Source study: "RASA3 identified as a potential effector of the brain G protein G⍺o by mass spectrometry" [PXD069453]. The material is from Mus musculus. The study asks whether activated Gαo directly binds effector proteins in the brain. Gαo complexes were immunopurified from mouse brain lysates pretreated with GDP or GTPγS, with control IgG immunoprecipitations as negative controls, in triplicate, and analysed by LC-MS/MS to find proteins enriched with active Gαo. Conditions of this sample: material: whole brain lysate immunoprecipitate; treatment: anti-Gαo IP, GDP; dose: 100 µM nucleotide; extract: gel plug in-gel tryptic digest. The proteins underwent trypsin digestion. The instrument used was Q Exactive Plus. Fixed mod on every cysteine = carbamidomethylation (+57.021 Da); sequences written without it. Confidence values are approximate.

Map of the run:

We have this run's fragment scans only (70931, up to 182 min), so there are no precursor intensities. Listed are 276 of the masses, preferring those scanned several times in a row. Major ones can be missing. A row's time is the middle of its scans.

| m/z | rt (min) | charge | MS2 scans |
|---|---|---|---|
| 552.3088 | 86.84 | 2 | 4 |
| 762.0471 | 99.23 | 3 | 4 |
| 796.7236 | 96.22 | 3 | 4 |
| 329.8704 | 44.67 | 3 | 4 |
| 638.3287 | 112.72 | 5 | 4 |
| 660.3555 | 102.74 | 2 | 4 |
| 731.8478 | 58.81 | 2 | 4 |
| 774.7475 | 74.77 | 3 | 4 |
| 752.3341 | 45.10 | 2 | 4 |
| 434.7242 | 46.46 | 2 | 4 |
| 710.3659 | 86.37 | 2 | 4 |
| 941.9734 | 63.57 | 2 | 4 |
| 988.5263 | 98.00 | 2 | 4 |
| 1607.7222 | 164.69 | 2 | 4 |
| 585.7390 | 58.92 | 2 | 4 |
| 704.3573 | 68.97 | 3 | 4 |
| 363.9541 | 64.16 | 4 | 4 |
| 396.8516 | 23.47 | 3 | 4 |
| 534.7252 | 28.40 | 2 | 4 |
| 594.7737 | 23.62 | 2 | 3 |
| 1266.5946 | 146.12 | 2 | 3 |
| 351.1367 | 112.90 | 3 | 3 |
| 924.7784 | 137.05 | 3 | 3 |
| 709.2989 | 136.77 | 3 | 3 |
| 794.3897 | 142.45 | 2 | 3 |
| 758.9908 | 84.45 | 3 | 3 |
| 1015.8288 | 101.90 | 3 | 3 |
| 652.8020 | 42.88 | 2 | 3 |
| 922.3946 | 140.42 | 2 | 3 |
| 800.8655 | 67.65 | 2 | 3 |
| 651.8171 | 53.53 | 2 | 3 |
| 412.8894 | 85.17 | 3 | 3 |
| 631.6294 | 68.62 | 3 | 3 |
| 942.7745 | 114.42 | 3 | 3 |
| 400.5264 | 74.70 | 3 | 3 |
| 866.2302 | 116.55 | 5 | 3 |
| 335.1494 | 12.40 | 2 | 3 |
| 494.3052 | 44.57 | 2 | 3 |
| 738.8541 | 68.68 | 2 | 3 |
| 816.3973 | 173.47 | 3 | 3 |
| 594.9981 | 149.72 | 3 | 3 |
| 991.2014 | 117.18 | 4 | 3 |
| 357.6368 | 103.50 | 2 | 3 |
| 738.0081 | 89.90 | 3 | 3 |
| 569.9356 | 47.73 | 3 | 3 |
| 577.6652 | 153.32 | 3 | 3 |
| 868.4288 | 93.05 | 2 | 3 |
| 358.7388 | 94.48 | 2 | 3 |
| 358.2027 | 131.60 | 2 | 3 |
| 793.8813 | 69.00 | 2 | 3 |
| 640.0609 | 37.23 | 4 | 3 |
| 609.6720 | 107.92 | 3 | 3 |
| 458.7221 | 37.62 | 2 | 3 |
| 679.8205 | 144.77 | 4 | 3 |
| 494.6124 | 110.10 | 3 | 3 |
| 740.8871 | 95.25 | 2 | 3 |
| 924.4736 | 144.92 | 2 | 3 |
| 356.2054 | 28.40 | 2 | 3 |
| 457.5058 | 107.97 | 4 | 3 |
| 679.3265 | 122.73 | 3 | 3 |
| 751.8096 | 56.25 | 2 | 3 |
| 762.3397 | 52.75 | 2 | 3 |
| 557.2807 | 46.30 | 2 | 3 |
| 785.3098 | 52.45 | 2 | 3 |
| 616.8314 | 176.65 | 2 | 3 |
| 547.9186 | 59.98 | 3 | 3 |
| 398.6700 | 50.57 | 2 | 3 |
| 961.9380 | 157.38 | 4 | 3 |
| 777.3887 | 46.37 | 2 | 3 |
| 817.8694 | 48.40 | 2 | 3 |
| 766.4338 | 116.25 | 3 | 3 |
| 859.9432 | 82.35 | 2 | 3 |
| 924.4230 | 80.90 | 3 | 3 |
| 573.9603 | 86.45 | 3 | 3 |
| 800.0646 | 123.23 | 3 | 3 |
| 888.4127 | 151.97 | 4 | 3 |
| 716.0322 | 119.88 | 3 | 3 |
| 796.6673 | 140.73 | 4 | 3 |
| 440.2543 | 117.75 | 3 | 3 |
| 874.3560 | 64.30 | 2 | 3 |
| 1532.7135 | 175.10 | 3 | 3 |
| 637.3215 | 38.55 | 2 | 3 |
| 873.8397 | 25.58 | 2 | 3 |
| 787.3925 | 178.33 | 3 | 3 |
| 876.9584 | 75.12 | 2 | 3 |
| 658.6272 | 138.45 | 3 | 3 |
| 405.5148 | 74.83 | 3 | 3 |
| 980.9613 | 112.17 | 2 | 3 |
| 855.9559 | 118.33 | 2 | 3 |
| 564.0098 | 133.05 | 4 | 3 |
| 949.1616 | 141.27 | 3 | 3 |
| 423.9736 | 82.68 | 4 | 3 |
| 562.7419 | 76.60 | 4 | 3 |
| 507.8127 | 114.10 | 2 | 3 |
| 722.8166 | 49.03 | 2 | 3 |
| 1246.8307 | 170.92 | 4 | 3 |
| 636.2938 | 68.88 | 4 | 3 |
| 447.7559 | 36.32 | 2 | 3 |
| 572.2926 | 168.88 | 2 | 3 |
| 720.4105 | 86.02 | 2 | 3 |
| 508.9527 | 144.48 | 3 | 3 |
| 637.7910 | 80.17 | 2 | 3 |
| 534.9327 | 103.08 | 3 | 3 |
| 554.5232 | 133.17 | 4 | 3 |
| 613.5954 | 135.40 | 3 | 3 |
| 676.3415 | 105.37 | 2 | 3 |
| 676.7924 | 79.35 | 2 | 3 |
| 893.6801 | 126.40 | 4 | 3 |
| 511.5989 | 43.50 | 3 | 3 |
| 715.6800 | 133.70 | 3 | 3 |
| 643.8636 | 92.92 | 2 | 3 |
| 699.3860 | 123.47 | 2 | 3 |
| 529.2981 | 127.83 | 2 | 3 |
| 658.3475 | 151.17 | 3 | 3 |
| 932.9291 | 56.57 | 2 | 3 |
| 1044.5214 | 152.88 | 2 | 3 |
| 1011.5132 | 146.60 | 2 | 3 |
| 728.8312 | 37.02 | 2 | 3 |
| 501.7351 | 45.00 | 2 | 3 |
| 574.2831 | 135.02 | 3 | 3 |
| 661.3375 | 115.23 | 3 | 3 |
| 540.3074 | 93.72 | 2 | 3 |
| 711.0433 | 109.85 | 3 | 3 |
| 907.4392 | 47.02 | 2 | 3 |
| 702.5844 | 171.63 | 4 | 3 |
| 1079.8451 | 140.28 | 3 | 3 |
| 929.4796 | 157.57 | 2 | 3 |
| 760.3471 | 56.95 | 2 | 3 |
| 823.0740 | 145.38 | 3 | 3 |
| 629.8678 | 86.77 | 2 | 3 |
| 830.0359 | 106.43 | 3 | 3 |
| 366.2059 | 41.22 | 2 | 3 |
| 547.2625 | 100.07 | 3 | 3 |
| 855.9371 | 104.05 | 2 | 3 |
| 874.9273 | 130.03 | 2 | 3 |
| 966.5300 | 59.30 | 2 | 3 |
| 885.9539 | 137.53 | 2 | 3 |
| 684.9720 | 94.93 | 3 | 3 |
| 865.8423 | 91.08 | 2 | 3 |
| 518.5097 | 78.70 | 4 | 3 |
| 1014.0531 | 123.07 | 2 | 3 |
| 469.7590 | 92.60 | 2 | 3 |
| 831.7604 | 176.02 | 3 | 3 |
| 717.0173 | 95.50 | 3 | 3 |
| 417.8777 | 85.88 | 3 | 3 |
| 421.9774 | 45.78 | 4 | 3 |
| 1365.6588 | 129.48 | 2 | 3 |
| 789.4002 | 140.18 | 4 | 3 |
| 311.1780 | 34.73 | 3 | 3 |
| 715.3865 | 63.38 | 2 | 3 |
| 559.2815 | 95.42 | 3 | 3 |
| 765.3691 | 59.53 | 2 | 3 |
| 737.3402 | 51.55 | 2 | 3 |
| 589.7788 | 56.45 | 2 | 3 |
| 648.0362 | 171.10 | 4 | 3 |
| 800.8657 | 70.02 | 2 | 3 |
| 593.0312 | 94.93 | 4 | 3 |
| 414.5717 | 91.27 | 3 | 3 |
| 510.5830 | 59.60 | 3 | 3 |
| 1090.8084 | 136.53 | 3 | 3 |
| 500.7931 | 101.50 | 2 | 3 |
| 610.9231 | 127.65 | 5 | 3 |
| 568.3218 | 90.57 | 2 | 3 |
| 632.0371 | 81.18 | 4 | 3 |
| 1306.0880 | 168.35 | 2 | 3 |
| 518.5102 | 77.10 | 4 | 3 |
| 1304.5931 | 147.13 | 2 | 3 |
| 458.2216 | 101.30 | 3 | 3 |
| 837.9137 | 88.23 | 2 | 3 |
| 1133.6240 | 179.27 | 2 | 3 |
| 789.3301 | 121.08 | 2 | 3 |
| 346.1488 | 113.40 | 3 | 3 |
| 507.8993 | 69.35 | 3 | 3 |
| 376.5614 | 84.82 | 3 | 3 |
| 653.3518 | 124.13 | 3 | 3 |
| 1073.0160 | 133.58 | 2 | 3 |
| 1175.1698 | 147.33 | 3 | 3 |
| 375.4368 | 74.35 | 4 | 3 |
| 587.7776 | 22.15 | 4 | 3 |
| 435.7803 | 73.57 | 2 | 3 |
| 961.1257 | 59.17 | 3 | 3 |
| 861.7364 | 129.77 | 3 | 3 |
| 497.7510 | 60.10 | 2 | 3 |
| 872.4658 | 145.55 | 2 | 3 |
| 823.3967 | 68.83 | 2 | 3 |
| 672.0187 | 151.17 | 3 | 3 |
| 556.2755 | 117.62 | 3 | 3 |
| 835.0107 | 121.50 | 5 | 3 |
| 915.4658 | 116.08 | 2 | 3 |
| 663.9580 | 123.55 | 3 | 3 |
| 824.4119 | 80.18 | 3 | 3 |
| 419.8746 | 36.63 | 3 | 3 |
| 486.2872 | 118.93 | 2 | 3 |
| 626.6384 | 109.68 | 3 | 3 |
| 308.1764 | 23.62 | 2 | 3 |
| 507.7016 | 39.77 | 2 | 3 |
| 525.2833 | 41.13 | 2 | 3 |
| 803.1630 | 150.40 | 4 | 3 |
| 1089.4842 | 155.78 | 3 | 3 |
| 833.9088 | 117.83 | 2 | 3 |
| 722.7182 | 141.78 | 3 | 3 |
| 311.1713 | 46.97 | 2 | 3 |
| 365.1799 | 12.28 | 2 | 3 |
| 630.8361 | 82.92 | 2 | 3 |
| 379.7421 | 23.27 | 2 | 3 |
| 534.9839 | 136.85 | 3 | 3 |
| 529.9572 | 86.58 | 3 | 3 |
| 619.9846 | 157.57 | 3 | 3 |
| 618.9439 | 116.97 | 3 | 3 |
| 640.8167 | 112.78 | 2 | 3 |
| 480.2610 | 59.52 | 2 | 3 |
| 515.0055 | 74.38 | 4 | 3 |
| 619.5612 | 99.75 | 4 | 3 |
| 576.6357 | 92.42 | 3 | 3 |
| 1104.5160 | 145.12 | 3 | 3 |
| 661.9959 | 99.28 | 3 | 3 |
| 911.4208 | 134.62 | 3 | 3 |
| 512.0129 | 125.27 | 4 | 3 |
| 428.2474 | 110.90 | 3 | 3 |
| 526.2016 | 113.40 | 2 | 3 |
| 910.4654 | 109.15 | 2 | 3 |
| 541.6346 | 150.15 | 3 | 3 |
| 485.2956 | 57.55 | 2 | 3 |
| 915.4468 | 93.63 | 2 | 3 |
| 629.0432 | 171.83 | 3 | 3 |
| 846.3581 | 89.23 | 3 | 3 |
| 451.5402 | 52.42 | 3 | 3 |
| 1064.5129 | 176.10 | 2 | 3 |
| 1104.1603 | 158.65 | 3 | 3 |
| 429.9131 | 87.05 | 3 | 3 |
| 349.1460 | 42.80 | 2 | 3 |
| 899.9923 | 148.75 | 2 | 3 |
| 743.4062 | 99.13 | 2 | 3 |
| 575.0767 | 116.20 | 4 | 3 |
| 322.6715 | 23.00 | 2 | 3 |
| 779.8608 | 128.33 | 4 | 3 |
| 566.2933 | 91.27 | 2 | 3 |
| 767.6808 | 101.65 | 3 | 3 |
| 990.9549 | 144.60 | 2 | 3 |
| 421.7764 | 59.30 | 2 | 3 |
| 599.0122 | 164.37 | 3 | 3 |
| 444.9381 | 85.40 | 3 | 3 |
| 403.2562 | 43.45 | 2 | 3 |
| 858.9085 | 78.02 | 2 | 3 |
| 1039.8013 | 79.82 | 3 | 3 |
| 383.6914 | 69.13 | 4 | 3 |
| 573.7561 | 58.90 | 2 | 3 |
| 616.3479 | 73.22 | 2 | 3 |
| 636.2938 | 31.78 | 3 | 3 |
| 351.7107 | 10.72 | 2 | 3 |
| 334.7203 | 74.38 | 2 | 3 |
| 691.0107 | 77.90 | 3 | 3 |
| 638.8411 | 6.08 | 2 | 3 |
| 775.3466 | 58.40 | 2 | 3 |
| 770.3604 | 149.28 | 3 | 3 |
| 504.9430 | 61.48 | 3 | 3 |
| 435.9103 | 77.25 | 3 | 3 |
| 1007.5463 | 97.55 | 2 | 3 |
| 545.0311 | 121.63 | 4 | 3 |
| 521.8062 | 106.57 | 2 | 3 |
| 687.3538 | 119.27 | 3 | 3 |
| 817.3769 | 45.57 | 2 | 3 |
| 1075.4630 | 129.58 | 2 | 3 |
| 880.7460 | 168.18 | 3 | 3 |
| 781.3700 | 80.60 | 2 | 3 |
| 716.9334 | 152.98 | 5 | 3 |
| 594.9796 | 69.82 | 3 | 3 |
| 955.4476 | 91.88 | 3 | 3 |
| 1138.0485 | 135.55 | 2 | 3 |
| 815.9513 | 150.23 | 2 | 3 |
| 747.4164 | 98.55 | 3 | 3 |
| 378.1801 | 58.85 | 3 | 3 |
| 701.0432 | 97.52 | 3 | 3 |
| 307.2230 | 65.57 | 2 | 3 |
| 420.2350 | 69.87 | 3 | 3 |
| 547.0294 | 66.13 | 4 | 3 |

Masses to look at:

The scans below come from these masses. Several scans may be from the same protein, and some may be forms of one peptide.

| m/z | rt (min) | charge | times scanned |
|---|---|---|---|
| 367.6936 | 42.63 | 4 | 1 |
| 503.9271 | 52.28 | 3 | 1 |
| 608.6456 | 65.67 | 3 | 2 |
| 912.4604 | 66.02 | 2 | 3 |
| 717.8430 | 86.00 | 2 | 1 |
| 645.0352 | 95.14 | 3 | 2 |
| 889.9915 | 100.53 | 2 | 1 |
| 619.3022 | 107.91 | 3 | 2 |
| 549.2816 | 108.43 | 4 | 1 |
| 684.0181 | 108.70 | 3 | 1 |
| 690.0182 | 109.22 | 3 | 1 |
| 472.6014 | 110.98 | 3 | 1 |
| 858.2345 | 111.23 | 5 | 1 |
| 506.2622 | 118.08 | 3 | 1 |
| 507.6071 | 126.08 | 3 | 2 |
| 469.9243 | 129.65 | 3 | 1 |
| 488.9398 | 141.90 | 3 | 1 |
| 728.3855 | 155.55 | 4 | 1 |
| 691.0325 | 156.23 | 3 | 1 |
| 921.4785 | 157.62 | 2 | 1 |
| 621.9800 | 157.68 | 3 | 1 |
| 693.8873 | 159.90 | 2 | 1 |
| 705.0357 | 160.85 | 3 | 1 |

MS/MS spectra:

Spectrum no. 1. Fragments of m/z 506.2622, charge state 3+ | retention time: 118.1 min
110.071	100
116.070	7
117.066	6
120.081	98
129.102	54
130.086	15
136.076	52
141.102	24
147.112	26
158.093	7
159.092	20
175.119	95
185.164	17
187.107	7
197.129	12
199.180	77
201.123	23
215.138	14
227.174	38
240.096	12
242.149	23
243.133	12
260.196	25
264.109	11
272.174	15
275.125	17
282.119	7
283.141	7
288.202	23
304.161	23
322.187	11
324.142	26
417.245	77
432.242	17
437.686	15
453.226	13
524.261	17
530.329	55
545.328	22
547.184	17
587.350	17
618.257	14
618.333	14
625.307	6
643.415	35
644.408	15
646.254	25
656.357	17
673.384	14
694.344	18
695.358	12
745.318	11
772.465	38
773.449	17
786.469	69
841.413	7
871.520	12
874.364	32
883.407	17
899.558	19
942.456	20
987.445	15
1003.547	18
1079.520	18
Interpreted peaks: immonium H = 110.071; y1 = 175.119; y3 = 417.245; y4 = 530.329; y5 = 643.415; b8 = 874.364; b6 = 646.254; y2 = 304.161; b5 = 547.184; b9 = 987.445; b8++ = 437.686; a6 = 618.257; y10++ = 618.333; y7 = 871.520; b3-H2O = 264.109; b7 = 745.318; y1-NH3 = 158.093; b3 = 282.119; a2 = 117.066
Sequence: SGHDQVVELLLER with a sodium ion in place of a proton (+21.982 Da) (unlocalised)
Reliability: 90%
From: Ankyrin-2 (Ank2, Q8C8R3)

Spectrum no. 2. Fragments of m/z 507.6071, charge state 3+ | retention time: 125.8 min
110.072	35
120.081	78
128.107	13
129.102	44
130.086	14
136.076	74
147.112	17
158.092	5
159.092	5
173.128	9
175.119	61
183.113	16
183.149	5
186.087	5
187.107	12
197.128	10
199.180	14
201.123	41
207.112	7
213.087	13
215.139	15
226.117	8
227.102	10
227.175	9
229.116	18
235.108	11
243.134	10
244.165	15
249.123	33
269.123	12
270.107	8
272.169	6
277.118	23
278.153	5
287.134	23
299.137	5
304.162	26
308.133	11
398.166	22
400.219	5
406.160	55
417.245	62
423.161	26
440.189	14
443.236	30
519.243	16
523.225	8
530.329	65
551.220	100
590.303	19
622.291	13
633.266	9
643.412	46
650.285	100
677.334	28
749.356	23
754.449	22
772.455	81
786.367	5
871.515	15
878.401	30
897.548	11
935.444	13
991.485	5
Against scan 1, this peptide measures about 4.03 Da heavier. The peaks in common include that scan's y1, y2, y3, y4, y5 and y7. Shifted by that mass: scan 1's b5 to 551.220, b6 to 650.285, b7 to 749.356, b8 to 878.401, b9 to 991.485.
Interpreted peaks: b5 = 551.220; b6 = 650.285; y6 = 772.455; y4 = 530.329; y3 = 417.245; y1 = 175.119; y5 = 643.412; int VE-CO = 201.123; immonium H = 110.072; b8 = 878.401; b4 = 423.161; y2 = 304.162; b7 = 749.356; y2-NH3 = 287.134; y6-H2O = 754.449; int VE = 229.116; int EL-CO = 215.139; y7 = 871.515; int LL-CO = 199.180; a6 = 622.291; b3 = 308.133; int EL = 243.134; int LL = 227.175; b6-NH3 = 633.266; a5 = 523.225; y3-NH3 = 400.219; y1-NH3 = 158.092; b9 = 991.485
Sequence: [Delta:H(2)C(2)]-SGHDQVVELLLER
Reliability: 80%
From: Ankyrin-2 (Ank2, Q8C8R3), if the peptide is right

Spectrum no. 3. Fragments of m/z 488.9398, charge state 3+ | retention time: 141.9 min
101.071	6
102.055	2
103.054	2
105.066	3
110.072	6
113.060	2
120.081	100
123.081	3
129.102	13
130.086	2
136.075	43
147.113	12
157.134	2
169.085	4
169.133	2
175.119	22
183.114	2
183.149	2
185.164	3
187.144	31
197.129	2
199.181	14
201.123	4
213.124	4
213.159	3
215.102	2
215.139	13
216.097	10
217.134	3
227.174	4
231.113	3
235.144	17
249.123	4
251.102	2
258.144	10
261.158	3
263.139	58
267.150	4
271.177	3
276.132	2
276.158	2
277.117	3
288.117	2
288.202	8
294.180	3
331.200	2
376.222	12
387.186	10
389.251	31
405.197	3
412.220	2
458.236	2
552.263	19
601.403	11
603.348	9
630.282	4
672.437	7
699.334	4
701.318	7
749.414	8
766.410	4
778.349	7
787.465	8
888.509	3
Interpreted peaks: immonium F = 120.081; a2 = 187.144; y3 = 389.251; y1 = 175.119; b2 = 215.139; y5 = 601.403; int SQ = 216.097; y7 = 787.465; y2 = 288.202; y6 = 672.437; immonium Q = 101.071; int FT = 249.123; int LS = 201.123; int LV-CO = 185.164; y8 = 888.509; int FT-H2O = 231.113; int LV = 213.159; y2-NH3 = 271.177; int QF = 276.132; int LS-H2O = 183.114; b4-H2O = 412.220; int TDA = 288.117; b2-H2O = 197.129
Sequence: TLSQFTDALVTIR
Reliability: 99%
From: [Pyruvate dehydrogenase (acetyl-transferring)] kinase isozyme 2, mitochondrial (Pdk2, Q9JK42)

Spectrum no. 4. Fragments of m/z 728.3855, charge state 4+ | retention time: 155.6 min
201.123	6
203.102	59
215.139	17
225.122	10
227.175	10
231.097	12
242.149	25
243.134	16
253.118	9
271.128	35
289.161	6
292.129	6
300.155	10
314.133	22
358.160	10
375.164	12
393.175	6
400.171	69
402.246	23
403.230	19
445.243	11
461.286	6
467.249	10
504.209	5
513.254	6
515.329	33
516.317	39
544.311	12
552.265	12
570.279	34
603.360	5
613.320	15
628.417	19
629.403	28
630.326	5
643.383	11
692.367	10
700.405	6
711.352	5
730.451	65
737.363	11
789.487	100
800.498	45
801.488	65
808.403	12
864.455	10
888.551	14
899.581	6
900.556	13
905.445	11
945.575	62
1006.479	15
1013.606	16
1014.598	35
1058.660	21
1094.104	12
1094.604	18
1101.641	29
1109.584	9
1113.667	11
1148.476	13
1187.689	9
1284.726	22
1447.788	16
Interpreted peaks: y6 = 730.451; y7 = 801.488; b2 = 203.102; y4 = 516.317; y9 = 1014.598; y5 = 629.403; y12 = 1284.726; b3-H2O = 314.133; y3 = 403.230; y20++ isotope = 1094.604; y13 = 1447.788; y8 = 900.556; y20++ = 1094.104; y10 = 1113.667; int PLHI = 461.286; int SGFT = 393.175; int SGF = 292.129; int PLHIAA = 603.360
Sequence: TTESGFTPLHIAAHYGNVNVATLLLN[Deamidated]R
Reliability: 70%
From: Ankyrin-2 (Ank2, Q8C8R3), if the peptide is right

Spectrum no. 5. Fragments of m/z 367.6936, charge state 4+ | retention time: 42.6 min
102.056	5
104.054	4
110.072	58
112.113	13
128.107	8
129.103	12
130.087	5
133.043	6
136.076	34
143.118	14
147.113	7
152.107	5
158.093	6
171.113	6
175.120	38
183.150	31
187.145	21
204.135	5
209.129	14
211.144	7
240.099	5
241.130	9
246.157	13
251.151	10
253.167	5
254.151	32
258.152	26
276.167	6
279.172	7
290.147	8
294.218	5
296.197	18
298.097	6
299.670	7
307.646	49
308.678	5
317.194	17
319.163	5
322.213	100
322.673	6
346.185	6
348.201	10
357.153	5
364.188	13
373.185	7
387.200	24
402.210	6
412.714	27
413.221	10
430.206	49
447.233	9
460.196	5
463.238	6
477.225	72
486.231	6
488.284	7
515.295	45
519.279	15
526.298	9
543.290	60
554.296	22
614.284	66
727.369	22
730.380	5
Interpreted peaks: y4 = 477.225; y5 = 614.284; b5 = 543.290; immonium H = 110.072; y5++ = 307.646; b4 = 430.206; a5 = 515.295; y1 = 175.120; int PL-CO = 183.150; y7++ = 412.714; y6 = 727.369; y3 = 317.194; int GL-CO = 143.118; y6++ = 364.188; y2 = 246.157; int LH = 251.151; int PLH = 348.201; b2-NH3 = 241.130; b3 = 373.185; int PL = 211.144; y1-NH3 = 158.093; a4 = 402.210; immonium C(cam) = 133.043; y8++ = 463.238; b6++ = 322.673; int GL = 171.113; int HC = 298.097; y4-NH3 = 460.196
Sequence: TRDGLTPLHCAAR
Reliability: 99%
From: Ankyrin-2 (Ank2, Q8C8R3)

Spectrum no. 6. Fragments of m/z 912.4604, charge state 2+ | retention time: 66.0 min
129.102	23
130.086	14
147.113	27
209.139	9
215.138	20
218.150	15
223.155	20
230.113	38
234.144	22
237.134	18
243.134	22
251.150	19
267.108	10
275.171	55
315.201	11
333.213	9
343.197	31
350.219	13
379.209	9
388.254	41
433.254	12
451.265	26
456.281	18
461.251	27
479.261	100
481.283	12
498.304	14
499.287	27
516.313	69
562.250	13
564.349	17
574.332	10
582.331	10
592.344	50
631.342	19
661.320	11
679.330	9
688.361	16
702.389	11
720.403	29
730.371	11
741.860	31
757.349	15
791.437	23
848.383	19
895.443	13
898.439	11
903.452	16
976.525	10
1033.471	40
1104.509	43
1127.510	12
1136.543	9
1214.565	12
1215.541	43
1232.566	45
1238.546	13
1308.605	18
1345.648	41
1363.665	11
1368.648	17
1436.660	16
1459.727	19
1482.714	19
Interpreted peaks: b13-H2O = 1345.648; b3 = 230.113; b4 = 343.197; y1 = 147.113; y1-H2O = 129.102; y2 = 234.144; b5 = 456.281; y12 = 1368.648; parent-H2O++ = 903.452; y1-NH3 = 130.086; y11-NH3 = 1238.546; y10 = 1127.510; y8 = 898.439; b13 = 1363.665; a4 = 315.201
Sequence: SAALLLQNDHNADVQSK
Reliability: 85%
From: Ankyrin-2 (Ank2, Q8C8R3)
Probably mixed in: EIVHIQAGQCGNQIGAK (2+), giving y2 = 218.150; b2 = 243.134; y3 = 275.171; y4 = 388.254; b4 = 479.261; y5 = 516.313; b5 = 592.344; b6 = 720.403; b7 = 791.437; b9 = 976.525; b10 = 1136.543

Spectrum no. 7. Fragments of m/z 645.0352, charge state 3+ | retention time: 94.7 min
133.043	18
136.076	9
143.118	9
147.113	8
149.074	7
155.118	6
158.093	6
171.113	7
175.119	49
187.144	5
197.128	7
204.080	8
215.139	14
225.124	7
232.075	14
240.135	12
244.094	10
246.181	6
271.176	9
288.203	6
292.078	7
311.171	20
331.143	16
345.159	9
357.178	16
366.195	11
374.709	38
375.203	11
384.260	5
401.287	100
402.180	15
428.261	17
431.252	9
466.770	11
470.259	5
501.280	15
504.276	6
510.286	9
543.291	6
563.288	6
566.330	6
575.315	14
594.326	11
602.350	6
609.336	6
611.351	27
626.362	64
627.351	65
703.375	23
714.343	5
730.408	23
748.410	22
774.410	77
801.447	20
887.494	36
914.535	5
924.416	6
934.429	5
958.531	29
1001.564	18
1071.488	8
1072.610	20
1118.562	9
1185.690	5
Interpreted peaks: b7++ = 374.709; b6 = 611.351; y7 = 730.408; b7 = 748.410; y8 = 801.447; y11 = 1072.610; y10 = 1001.564; y10++ = 501.280; b7-NH3++ = 366.195; b9++ = 466.770; b6-NH3 = 594.326; b8++ = 431.252; b10++ = 510.286; y1 = 147.113; b12++ = 602.350; b1 = 155.118; y2 = 246.181; y9 = 914.535; y12 = 1185.690
Sequence: [Delta:H(2)C(2)]-KGNTALHIASLAGQAEVVK
Reliability: 80%
From: Ankyrin-2 (Ank2, Q8C8R3) (or a close relative), if the peptide is right

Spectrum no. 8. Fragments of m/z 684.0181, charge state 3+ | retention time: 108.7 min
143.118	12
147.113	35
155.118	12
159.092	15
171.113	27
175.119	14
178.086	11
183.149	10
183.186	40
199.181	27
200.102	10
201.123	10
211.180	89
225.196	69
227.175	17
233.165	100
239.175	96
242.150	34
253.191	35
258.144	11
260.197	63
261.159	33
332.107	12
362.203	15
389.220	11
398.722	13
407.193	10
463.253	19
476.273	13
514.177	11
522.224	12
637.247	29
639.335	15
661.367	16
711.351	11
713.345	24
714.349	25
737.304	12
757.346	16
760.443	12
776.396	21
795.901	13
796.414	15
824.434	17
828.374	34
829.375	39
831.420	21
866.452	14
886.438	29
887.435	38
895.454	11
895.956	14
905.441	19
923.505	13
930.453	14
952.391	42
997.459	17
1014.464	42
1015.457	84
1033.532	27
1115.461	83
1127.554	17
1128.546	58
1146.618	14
Interpreted peaks: a2 = 233.165; y2 = 260.197; y7-H2O = 887.435; y1 = 147.113; b2 = 261.159; b8-H2O = 886.438; y8 = 1033.532; y14++ = 831.420; y6 = 776.396; y7 = 905.441; y5 = 639.335; y15++ isotope = 895.956; y9 = 1146.618; y13++ = 795.901; y4 = 476.273; int SED = 332.107; b3 = 389.220; y15++ = 895.454
Sequence: FLQASEDLLKEHYTDLK
Reliability: 99%
From: a variant or close relative of Nucleoside diphosphate kinase B (Nme2, Q01768)

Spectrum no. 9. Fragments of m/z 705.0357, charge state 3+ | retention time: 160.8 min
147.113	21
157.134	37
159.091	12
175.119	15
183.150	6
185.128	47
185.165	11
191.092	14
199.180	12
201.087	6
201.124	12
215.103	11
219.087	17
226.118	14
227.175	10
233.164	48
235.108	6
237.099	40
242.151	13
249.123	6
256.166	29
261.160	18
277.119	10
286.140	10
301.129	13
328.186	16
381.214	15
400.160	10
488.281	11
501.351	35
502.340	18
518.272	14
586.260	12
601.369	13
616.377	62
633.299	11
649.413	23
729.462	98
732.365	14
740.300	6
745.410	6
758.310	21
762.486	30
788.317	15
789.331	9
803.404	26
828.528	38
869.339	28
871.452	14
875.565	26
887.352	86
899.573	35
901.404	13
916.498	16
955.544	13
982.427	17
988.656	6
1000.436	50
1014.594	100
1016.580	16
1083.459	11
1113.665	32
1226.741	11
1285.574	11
Interpreted peaks: y9 = 1014.594; y6 = 729.462; b8 = 887.352; y5 = 616.377; b9 = 1000.436; b2 = 237.099; y7 = 828.528; y4 = 501.351; y8 = 899.573; y10 = 1113.665; b8-H2O = 869.339; b7 = 758.310; y1 = 147.113; b2-H2O = 219.087; b9-H2O = 982.427; int LVD = 328.186; int HY = 301.129; int VD = 215.103; b12 = 1285.574; y11 = 1226.741; int VDA = 286.140; b3 = 400.160; int AE = 201.087; b7-H2O = 740.300
Sequence: [Acetyl]-GHYTEGAELVDAVLDVVRK
Reliability: 85%
From: Tubulin beta-4A chain (Tubb4a, Q9D6F9)

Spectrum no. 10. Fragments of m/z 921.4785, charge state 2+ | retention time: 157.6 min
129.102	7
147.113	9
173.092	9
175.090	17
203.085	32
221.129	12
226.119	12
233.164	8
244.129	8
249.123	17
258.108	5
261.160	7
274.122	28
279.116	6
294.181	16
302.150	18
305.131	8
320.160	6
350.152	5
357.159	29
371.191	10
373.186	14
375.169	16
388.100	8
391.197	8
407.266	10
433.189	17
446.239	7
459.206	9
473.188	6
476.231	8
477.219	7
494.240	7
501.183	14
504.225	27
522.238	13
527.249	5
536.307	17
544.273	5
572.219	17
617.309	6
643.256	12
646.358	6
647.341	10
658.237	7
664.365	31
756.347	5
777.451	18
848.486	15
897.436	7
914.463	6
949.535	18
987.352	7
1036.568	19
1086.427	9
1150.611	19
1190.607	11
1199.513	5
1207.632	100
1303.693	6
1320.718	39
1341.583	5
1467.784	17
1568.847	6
Interpreted peaks: y11 = 1207.632; y12 = 1320.718; b2 = 203.085; y5 = 664.365; b4-H2O = 357.159; b3 = 274.122; b5-H2O = 504.225; y9 = 1036.568; y10 = 1150.611; int ATF-H2O = 302.150; y8 = 949.535; y6 = 777.451; a2 = 175.090; int TF = 249.123; y4 = 536.307; y13 = 1467.784; b4 = 375.169; y2 = 294.181; y7 = 848.486; b5 = 522.238; int AAT-H2O = 226.119; int TF-CO = 221.129; y11-NH3 = 1190.607; y3 = 407.266; y5-NH3 = 647.341; int IQE = 371.191; int AT = 173.092; y1 = 147.113; int FI-CO = 233.164; int AATF = 391.197; int AAT = 244.129; y1-H2O = 129.102; a5 = 494.240; int FI = 261.160; y12-NH3 = 1303.693; y5-H2O = 646.358; int ATF = 320.160; b6-H2O = 617.309; int QE = 258.108
Sequence: MAATFIGNSTAIQELFK
Reliability: 99%
From: Tubulin beta-4A chain (Tubb4a, Q9D6F9)

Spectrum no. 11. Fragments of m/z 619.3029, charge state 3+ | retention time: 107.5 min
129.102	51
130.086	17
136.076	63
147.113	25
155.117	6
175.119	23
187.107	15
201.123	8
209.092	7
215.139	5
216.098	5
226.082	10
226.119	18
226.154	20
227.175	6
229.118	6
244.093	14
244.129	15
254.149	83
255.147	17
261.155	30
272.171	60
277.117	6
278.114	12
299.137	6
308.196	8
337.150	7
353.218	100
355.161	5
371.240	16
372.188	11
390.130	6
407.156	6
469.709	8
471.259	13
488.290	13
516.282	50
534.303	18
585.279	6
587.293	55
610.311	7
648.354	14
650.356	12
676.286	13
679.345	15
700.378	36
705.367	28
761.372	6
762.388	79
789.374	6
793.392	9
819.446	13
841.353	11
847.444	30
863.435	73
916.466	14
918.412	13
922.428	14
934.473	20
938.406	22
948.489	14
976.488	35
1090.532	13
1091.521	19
Interpreted peaks: b3 = 353.218; b2 = 254.149; y7 = 762.388; y8 = 863.435; immonium Y = 136.076; y2 = 272.171; b4 = 516.282; y6 = 705.367; y1 = 175.119; y9 = 934.473; a2 = 226.154; y4 = 534.303; y2-NH3 = 255.147; y3 = 371.240; b5 = 679.345; int NE = 244.093; b7 = 922.428; y9-H2O = 916.466; a4 = 488.290; int YN = 278.114; int NE-H2O = 226.082; b6 = 793.392; int YNE = 407.156; int TGG = 216.098
Sequence: [Delta:H(2)C(2)]-INVYYNEATGGNYVPR
Reliability: 90%
From: Tubulin beta-4A chain (Tubb4a, Q9D6F9)

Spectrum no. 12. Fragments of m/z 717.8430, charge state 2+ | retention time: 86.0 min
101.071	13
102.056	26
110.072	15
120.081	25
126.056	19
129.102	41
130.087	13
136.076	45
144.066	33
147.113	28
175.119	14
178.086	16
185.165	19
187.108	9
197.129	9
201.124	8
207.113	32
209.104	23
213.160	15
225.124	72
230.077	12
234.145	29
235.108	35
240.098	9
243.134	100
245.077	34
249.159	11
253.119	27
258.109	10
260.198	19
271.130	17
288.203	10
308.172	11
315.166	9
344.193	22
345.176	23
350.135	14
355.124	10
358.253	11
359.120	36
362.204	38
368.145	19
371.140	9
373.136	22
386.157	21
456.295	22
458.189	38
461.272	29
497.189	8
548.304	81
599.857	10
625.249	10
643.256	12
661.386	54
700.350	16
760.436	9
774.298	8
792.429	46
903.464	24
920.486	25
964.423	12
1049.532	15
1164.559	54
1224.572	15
Interpreted peaks: a2 = 243.134; y5 = 548.304; y6 = 661.386; y10 = 1164.559; y7 = 792.429; y1-H2O = 129.102; y3 = 362.204; int DE = 245.077; a1 = 144.066; y2 = 234.145; y4 = 461.272; y1 = 147.113; b2-H2O = 253.119; immonium E = 102.056; y8 = 920.486; y8-NH3 = 903.464; y3-NH3 = 345.176; y3-H2O = 344.193; int DEQ = 373.136; b3 = 386.157; b3-H2O = 368.145; b2 = 271.130; y9 = 1049.532; y1-NH3 = 130.087; immonium Q = 101.071; b5 = 643.256; b5-H2O = 625.249; int EQ = 258.109; int DEQ-H2O = 355.124; int EQ-H2O = 240.098; int SVQ = 315.166; int SV = 187.108; b4-H2O = 497.189; int LS = 201.124; b6 = 774.298
Sequence: [Acetyl]-EVDEQMLSVQSK
Reliability: 40%
From: Tubulin beta-4A chain (Tubb4a, Q9D6F9), if the peptide is right

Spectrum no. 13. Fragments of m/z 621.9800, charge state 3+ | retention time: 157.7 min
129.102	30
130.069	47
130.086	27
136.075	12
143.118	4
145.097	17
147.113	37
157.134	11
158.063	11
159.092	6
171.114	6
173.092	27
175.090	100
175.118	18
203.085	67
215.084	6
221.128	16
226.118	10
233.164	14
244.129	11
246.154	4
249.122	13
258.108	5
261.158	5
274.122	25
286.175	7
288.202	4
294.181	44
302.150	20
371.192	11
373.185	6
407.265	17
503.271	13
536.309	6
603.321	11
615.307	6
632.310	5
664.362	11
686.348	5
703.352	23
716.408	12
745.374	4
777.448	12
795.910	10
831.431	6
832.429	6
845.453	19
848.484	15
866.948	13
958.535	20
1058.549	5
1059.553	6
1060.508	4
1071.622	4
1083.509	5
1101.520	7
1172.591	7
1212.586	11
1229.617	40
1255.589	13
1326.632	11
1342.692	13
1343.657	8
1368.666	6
Interpreted peaks: none
Sequence: no reliable match

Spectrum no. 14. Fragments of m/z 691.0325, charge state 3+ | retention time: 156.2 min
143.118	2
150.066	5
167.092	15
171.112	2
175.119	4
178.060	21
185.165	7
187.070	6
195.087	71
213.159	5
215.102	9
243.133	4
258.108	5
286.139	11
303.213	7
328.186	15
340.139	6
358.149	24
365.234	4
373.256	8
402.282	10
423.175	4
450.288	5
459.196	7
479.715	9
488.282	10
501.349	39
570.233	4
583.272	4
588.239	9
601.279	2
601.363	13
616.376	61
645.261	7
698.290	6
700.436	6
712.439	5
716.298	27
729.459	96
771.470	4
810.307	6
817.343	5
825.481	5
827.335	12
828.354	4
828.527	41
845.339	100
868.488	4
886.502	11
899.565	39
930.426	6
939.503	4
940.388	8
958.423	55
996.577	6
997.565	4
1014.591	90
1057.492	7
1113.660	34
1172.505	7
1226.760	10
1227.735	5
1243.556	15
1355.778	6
Against scan 9, the neutral mass is about 42.01 Da lighter. Recurring here: scan 9's y4, y5, y6, y7, y8, y9 and y10. Shifted by that mass: that scan's b2 to 195.087, b3 to 358.149, b7 to 716.298, b8 to 845.339, b9 to 958.423.
Interpreted peaks: b8 = 845.339; y6 = 729.459; y9 = 1014.591; b2 = 195.087; y5 = 616.376; b9 = 958.423; y7 = 828.527; y8 = 899.565; y4 = 501.349; y10 = 1113.660; b7 = 716.298; b3 = 358.149; a2 = 167.092; b12 = 1243.556; int LVD = 328.186; b8-H2O = 827.335; int VDA = 286.139; y3 = 402.282; b5 = 588.239; int VD = 215.102; b9++ = 479.715; int LV-CO = 185.165; y2 = 303.213; b4 = 459.196; b6 = 645.261; b10 = 1057.492; int EG = 187.070; a9 = 930.426; y9-H2O = 996.577; y12 = 1355.778; b7-H2O = 698.290; b3-H2O = 340.139; a8 = 817.343; int EGA = 258.108; y8++ = 450.288; y6-NH3 = 712.439; int LV = 213.159; b5-H2O = 570.233; b8++ = 423.175; y9-NH3 = 997.565; y6++ = 365.234; int EL = 243.133; int AV-CO = 143.118; int AV = 171.112
Sequence: GHYTEGAELVDAVLDVVRK
Reliability: 99%
From: Tubulin beta-4A chain (Tubb4a, Q9D6F9)

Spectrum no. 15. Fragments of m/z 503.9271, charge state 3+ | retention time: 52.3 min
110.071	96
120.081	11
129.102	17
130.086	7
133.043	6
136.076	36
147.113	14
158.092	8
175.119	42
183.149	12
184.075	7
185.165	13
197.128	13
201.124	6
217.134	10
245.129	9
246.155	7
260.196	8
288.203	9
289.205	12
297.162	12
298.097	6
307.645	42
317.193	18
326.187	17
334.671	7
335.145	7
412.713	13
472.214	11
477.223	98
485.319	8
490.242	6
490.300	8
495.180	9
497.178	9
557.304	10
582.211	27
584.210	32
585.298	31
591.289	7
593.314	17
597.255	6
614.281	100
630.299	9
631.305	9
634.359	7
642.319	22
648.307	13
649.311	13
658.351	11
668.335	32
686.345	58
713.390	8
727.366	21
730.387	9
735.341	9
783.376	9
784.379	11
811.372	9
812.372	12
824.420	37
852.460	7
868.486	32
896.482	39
Against scan 5, this peptide measures about 42.01 Da heavier. Shared peaks include scan 5's y1, y2, y3, y4, y5, y5++, y6 and y7++. Shifted by that mass: scan 5's b4 to 472.214, b5 to 585.298.
Interpreted peaks: y5 = 614.281; y4 = 477.223; immonium H = 110.071; b6 = 686.345; y5++ = 307.645; y1 = 175.119; b8 = 896.482; y7 = 824.420; a8 = 868.486; b5 = 585.298; y6 = 727.366; y3 = 317.193; y7++ = 412.713; a6 = 658.351; b4 = 472.214; a5 = 557.304; y1-NH3 = 158.092; y2 = 246.155; b6-H2O++ = 334.671; int HC = 298.097; y5-NH3 = 597.255; immonium C(cam) = 133.043
Sequence: [Acetyl]-TRDGLTPLHCAAR
Reliability: 75%
From: Ankyrin-2 (Ank2, Q8C8R3), if the peptide is right

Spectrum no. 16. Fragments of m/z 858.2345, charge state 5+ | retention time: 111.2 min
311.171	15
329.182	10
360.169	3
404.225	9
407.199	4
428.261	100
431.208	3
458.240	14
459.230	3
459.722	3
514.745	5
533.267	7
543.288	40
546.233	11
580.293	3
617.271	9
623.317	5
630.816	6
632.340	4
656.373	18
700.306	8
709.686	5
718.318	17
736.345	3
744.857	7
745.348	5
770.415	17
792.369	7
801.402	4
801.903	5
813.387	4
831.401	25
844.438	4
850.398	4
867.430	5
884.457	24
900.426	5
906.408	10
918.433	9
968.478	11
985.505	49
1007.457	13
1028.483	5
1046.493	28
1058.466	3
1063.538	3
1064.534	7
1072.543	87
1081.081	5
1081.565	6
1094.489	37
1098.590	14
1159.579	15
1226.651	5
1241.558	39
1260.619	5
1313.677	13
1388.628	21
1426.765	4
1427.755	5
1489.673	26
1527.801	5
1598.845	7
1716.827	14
Interpreted peaks: y12-NH3 = 1241.558; b17++ = 884.457; y5-NH3 = 546.233; y3-H2O = 329.182; b7 = 745.348; b10 = 1028.483
Sequence: VMLGETNPADSKPGTIRGDFCIQVGRNIIHGSDSVESAEK as its M+2 isotope
Reliability: 25%
From: Nucleoside diphosphate kinase B (Nme2, Q01768), if the peptide is right

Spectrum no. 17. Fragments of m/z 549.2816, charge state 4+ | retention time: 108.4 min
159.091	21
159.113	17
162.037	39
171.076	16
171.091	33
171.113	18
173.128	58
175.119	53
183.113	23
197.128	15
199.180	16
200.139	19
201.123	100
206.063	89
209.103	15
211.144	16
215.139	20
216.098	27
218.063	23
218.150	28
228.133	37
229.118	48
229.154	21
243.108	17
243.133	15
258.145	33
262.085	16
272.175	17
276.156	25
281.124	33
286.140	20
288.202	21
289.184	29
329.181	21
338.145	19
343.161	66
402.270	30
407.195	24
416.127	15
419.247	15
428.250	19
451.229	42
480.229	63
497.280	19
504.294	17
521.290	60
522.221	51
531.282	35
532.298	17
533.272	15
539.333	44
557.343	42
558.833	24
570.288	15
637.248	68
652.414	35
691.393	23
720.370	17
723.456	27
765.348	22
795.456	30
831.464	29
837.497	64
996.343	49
Interpreted peaks: y2-NH3 = 201.123; b4 = 343.161; y8 = 837.497; y5 = 539.333; b3 = 228.133; y6 = 652.414; y4 = 402.270; y3 = 289.184; y2 = 218.150; y7 = 723.456; int INT = 329.181; int GID = 286.140; a3 = 200.139; y10++ = 504.294; y8++ = 419.247; b6 = 570.288
Sequence: GGIDINTCNQNGLNALHLAAK
Reliability: 99%
From: Ankyrin-2 (Ank2, Q8C8R3)

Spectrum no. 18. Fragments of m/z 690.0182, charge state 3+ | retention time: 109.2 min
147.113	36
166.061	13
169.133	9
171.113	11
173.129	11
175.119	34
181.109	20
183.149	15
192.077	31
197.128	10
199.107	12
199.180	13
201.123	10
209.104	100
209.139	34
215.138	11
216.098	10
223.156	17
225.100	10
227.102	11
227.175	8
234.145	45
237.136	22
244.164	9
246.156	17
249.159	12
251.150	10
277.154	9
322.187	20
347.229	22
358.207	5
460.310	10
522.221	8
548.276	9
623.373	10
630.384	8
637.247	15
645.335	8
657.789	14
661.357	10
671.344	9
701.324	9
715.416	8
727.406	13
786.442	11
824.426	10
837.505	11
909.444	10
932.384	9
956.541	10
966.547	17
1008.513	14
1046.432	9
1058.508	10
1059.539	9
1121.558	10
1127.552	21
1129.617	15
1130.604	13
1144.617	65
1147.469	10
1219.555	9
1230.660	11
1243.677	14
Interpreted peaks: b2 = 209.104; y2 = 234.145; y1 = 147.113; y3 = 347.229; b3 = 322.187; a2 = 181.109; y8 = 966.547; y9 = 1129.617; b11-H2O++ = 657.789; y10 = 1230.660; y7 = 837.505; y4 = 460.310; y5 = 623.373; b6 = 701.324
Sequence: AHLEYSHTYETLYILSK
Reliability: 99%
From: F-box only protein 41 (Fbxo41, Q6NS60)

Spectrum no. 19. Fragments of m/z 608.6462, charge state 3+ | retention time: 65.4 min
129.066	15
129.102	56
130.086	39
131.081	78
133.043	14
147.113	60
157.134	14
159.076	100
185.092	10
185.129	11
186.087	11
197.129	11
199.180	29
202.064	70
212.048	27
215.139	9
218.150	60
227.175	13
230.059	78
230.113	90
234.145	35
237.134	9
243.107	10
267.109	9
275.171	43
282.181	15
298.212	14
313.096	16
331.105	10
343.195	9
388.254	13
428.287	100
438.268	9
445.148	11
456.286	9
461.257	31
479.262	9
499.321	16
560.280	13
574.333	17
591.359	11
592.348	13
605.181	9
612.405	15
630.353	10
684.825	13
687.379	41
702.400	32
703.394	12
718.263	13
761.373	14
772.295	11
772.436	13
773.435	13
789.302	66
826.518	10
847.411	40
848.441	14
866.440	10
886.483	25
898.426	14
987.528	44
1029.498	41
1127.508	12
Same neutral mass as scan 6, in a different charge state. The peaks in common include scan 6's b3, b4, b5, y1, y2, y8 and y10.
Interpreted peaks: b2 = 159.076; a5 = 428.287; b3 = 230.113; a2 = 131.081; y1 = 147.113; y1-H2O = 129.102; y1-NH3 = 130.086; y2 = 234.145; y7 = 761.373; y8 = 898.426; int ALL = 298.212; y12++ = 684.825; y10 = 1127.508; b5-H2O = 438.268; b4 = 343.195; b5 = 456.286
Sequence: SAALLLQNDHNADVQSK
Reliability: 99%
From: Ankyrin-2 (Ank2, Q8C8R3)
Probably mixed in: EIVHIQAGQCGNQIGAK (3+), giving y2 = 218.150; y3 = 275.171; y4 = 388.254; b4 = 479.262; b5 = 592.348; y6 = 630.353; y7 = 687.379; y8 = 847.411

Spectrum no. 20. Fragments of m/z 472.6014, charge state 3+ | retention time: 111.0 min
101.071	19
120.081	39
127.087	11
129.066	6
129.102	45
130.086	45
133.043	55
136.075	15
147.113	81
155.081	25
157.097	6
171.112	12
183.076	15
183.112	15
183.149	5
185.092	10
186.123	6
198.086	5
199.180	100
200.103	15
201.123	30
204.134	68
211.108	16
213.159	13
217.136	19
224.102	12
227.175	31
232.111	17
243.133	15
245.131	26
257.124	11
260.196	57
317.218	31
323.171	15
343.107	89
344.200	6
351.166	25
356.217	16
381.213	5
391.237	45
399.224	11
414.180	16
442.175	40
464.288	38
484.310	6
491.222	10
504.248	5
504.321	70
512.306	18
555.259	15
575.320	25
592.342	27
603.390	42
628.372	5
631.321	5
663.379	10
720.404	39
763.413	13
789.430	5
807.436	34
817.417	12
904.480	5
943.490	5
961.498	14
Interpreted peaks: a2 = 199.180; y1 = 147.113; y2 = 204.134; y1-NH3 = 130.086; y1-H2O = 129.102; immonium F = 120.081; y7 = 720.404; y4 = 464.288; y8 = 807.436; y3 = 317.218; b2 = 227.175; y5 = 592.342; int GP = 155.081; y5-NH3 = 575.320; immonium Q = 101.071; b5 = 512.306; b3 = 356.217; int IE = 243.133; int AQ = 200.103; y10 = 961.498; int LG = 171.112; int IEVG = 399.224; int GP-CO = 127.087; int GAQ = 257.124; y6 = 663.379; int PS = 185.092; int VG = 157.097; a5 = 484.310; int GA = 129.066; y2-H2O = 186.123; y10-H2O = 943.490; y8-H2O = 789.430; y9 = 904.480
Sequence: LIEVGPSGAQFLGK
Reliability: 99%
From: a variant or close relative of Ankyrin-2 (Ank2, Q8C8R3)

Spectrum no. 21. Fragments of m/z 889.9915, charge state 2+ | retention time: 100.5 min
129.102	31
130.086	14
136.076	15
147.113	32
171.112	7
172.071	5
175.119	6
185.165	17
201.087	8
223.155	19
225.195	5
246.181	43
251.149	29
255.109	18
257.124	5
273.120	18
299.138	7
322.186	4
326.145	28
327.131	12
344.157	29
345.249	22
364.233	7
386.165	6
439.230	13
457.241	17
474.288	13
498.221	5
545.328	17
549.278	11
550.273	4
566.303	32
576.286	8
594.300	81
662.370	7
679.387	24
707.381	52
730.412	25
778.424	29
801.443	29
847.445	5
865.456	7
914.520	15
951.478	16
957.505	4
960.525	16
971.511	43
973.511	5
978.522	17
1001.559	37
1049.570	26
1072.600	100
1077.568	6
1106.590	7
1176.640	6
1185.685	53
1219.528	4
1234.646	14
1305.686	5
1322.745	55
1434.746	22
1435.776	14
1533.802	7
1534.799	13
Interpreted peaks: y11 = 1072.600; b6 = 594.300; y13 = 1322.745; y12 = 1185.685; b7 = 707.381; y2 = 246.181; y10 = 1001.559; a6 = 566.303; y1 = 147.113; y1-H2O = 129.102; b4 = 344.157; b8 = 778.424; int LH = 251.149; y8 = 801.443; b4-H2O = 326.145; b11 = 1049.570; y7 = 730.412; a7 = 679.387; y3 = 345.249; b15 = 1434.746; int LH-CO = 223.155; b3-H2O = 255.109; b3 = 273.120; b10 = 978.522; y5 = 545.328; b5 = 457.241; b10-H2O = 960.525; y9 = 914.520; y1-NH3 = 130.086; b13 = 1234.646; b5-H2O = 439.230; y4 = 474.288; b16 isotope = 1534.799; b4-NH3 = 327.131; int AE = 201.087; b6-H2O = 576.286; b16 = 1533.802; int LHI = 364.233; b9 = 865.456; b12 = 1106.590; int GQAE = 386.165; b14 = 1305.686; b2 = 172.071; b9-H2O = 847.445; int AGQ = 257.124; int ALH = 322.186
Sequence: GNTALHIASLAGQAEVVK
Reliability: 99%
From: Ankyrin-2 (Ank2, Q8C8R3) (or a close relative)

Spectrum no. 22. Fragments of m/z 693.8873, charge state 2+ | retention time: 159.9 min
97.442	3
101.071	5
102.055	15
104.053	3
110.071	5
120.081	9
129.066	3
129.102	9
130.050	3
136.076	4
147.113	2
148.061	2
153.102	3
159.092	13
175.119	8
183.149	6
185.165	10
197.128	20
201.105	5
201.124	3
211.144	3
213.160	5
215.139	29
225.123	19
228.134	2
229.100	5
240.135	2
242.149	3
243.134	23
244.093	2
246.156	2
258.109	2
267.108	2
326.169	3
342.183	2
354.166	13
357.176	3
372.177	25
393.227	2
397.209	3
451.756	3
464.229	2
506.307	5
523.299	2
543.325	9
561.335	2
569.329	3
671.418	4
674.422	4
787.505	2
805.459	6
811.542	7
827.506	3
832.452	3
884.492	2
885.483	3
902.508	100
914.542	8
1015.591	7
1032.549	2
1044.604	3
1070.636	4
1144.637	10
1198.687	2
Interpreted peaks: y8 = 902.508; a2 = 215.139; b3 = 372.177; b2 = 243.134; b2-H2O = 225.123; a1 = 102.055; b3-H2O = 354.166; y10 = 1144.637; immonium F = 120.081; y1 = 175.119; y9 = 1015.591; int IP-CO = 183.149; y7 = 805.459; y4 = 506.307; y8++ = 451.756; int IP = 211.144; int PLGE = 397.209; y8-NH3 = 885.483; y2 = 246.156; y8-H2O = 884.492; y3 = 393.227
Sequence: EIEIPLGELFAR
Reliability: 99%
From: F-box only protein 41 (Fbxo41, Q6NS60)

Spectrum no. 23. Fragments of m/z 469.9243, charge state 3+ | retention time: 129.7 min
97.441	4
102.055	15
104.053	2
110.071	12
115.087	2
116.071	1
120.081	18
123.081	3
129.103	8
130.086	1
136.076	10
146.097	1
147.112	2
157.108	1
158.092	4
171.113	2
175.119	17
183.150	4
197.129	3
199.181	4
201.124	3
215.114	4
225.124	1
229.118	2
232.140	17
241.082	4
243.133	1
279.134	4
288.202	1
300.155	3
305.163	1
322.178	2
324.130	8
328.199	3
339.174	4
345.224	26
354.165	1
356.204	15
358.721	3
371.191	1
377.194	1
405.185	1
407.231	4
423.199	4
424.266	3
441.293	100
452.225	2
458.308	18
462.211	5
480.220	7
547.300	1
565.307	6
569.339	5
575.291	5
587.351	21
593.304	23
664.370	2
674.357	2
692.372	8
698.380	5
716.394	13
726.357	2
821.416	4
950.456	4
Interpreted peaks: y3 = 345.224; b6 = 593.304; y5 = 587.351; y4 = 458.308; y2 = 232.140; y1 = 175.119; a1 = 102.055; y6 = 716.394; immonium H = 110.071; b3 = 324.130; b7 = 692.372; b5 = 480.220; a6 = 565.307; b5-H2O = 462.211; y6-H2O = 698.380; b6-H2O = 575.291; y5-H2O = 569.339; b4 = 423.199; b8 = 821.416; b9 = 950.456; y1-NH3 = 158.092; y2-NH3 = 215.114; int VQ[Deamidated]-CO = 201.124; y3-NH3 = 328.199; int GL = 171.113; int VQ[Deamidated] = 229.118; a5 = 452.225; b7-H2O = 674.357; y1-H2O = 157.108; b4-H2O = 405.185; int EL-H2O = 225.124; int EL = 243.133
Sequence: EGHVGLVQ[Deamidated]ELLGR
Reliability: 99%
From: Ankyrin-2 (Ank2, Q8C8R3)

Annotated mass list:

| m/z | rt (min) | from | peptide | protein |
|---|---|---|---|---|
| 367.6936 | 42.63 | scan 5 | TRDGLTPLHCAAR | Ank2 |
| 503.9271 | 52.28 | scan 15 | [Acetyl]-TRDGLTPLHCAAR (uncertain) | Ank2, if the peptide is right |
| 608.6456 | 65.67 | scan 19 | SAALLLQNDHNADVQSK | Ank2 |
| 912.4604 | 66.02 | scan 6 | SAALLLQNDHNADVQSK | Ank2 |
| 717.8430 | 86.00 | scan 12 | [Acetyl]-EVDEQMLSVQSK (only a guess) | Tubb4a, if the peptide is right |
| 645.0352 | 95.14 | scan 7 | [Delta:H(2)C(2)]-KGNTALHIASLAGQAEVVK (uncertain) | Ank2 (or a close relative), if the peptide is right |
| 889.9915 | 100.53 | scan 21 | GNTALHIASLAGQAEVVK | Ank2 (or a close relative) |
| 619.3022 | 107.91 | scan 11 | [Delta:H(2)C(2)]-INVYYNEATGGNYVPR | Tubb4a |
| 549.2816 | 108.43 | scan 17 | GGIDINTCNQNGLNALHLAAK | Ank2 |
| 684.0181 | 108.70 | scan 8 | FLQASEDLLKEHYTDLK | a variant or close relative of Nme2 |
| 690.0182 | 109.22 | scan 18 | AHLEYSHTYETLYILSK | Fbxo41 |
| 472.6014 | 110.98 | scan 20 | LIEVGPSGAQFLGK | a variant or close relative of Ank2 |
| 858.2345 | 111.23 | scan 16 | VMLGETNPADSKPGTIRGDFCIQVGRNIIHGSDSVESAEK as its M+2 isotope (only a guess) | Nme2, if the peptide is right |
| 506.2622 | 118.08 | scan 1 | SGHDQVVELLLER plus a sodium ion in place of a proton (+21.982 Da), site not determined | Ank2 |
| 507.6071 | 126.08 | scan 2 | [Delta:H(2)C(2)]-SGHDQVVELLLER (uncertain) | Ank2, if the peptide is right |
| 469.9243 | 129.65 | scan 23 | EGHVGLVQ[Deamidated]ELLGR | Ank2 |
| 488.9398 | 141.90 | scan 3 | TLSQFTDALVTIR | Pdk2 |
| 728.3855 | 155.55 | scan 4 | TTESGFTPLHIAAHYGNVNVATLLLN[Deamidated]R (uncertain) | Ank2, if the peptide is right |
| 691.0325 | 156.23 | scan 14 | GHYTEGAELVDAVLDVVRK | Tubb4a |
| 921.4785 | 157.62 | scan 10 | MAATFIGNSTAIQELFK | Tubb4a |
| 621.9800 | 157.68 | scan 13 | unassigned | - |
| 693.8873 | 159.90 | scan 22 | EIEIPLGELFAR | Fbxo41 |
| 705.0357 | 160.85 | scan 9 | [Acetyl]-GHYTEGAELVDAVLDVVRK | Tubb4a |

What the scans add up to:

- Scans 1, 5, 6, 17, 19, 20, 21 and 23: 7 peptides of Ankyrin-2 (Ank2, Q8C8R3) or of its close relatives. Scans 2, 4, 7 and 15 may belong here too.
- Scans 9, 10, 11 and 14: 3 peptides of Tubulin beta-4A chain (Tubb4a, Q9D6F9). These scans cover residues 47-62, 104-122 and 363-379 of its 444 residues. Scan 12 may belong here too.
- Scans 18 and 22: 2 peptides of F-box only protein 41 (Fbxo41, Q6NS60). These scans cover residues 27-43 and 147-158 of its 873 residues.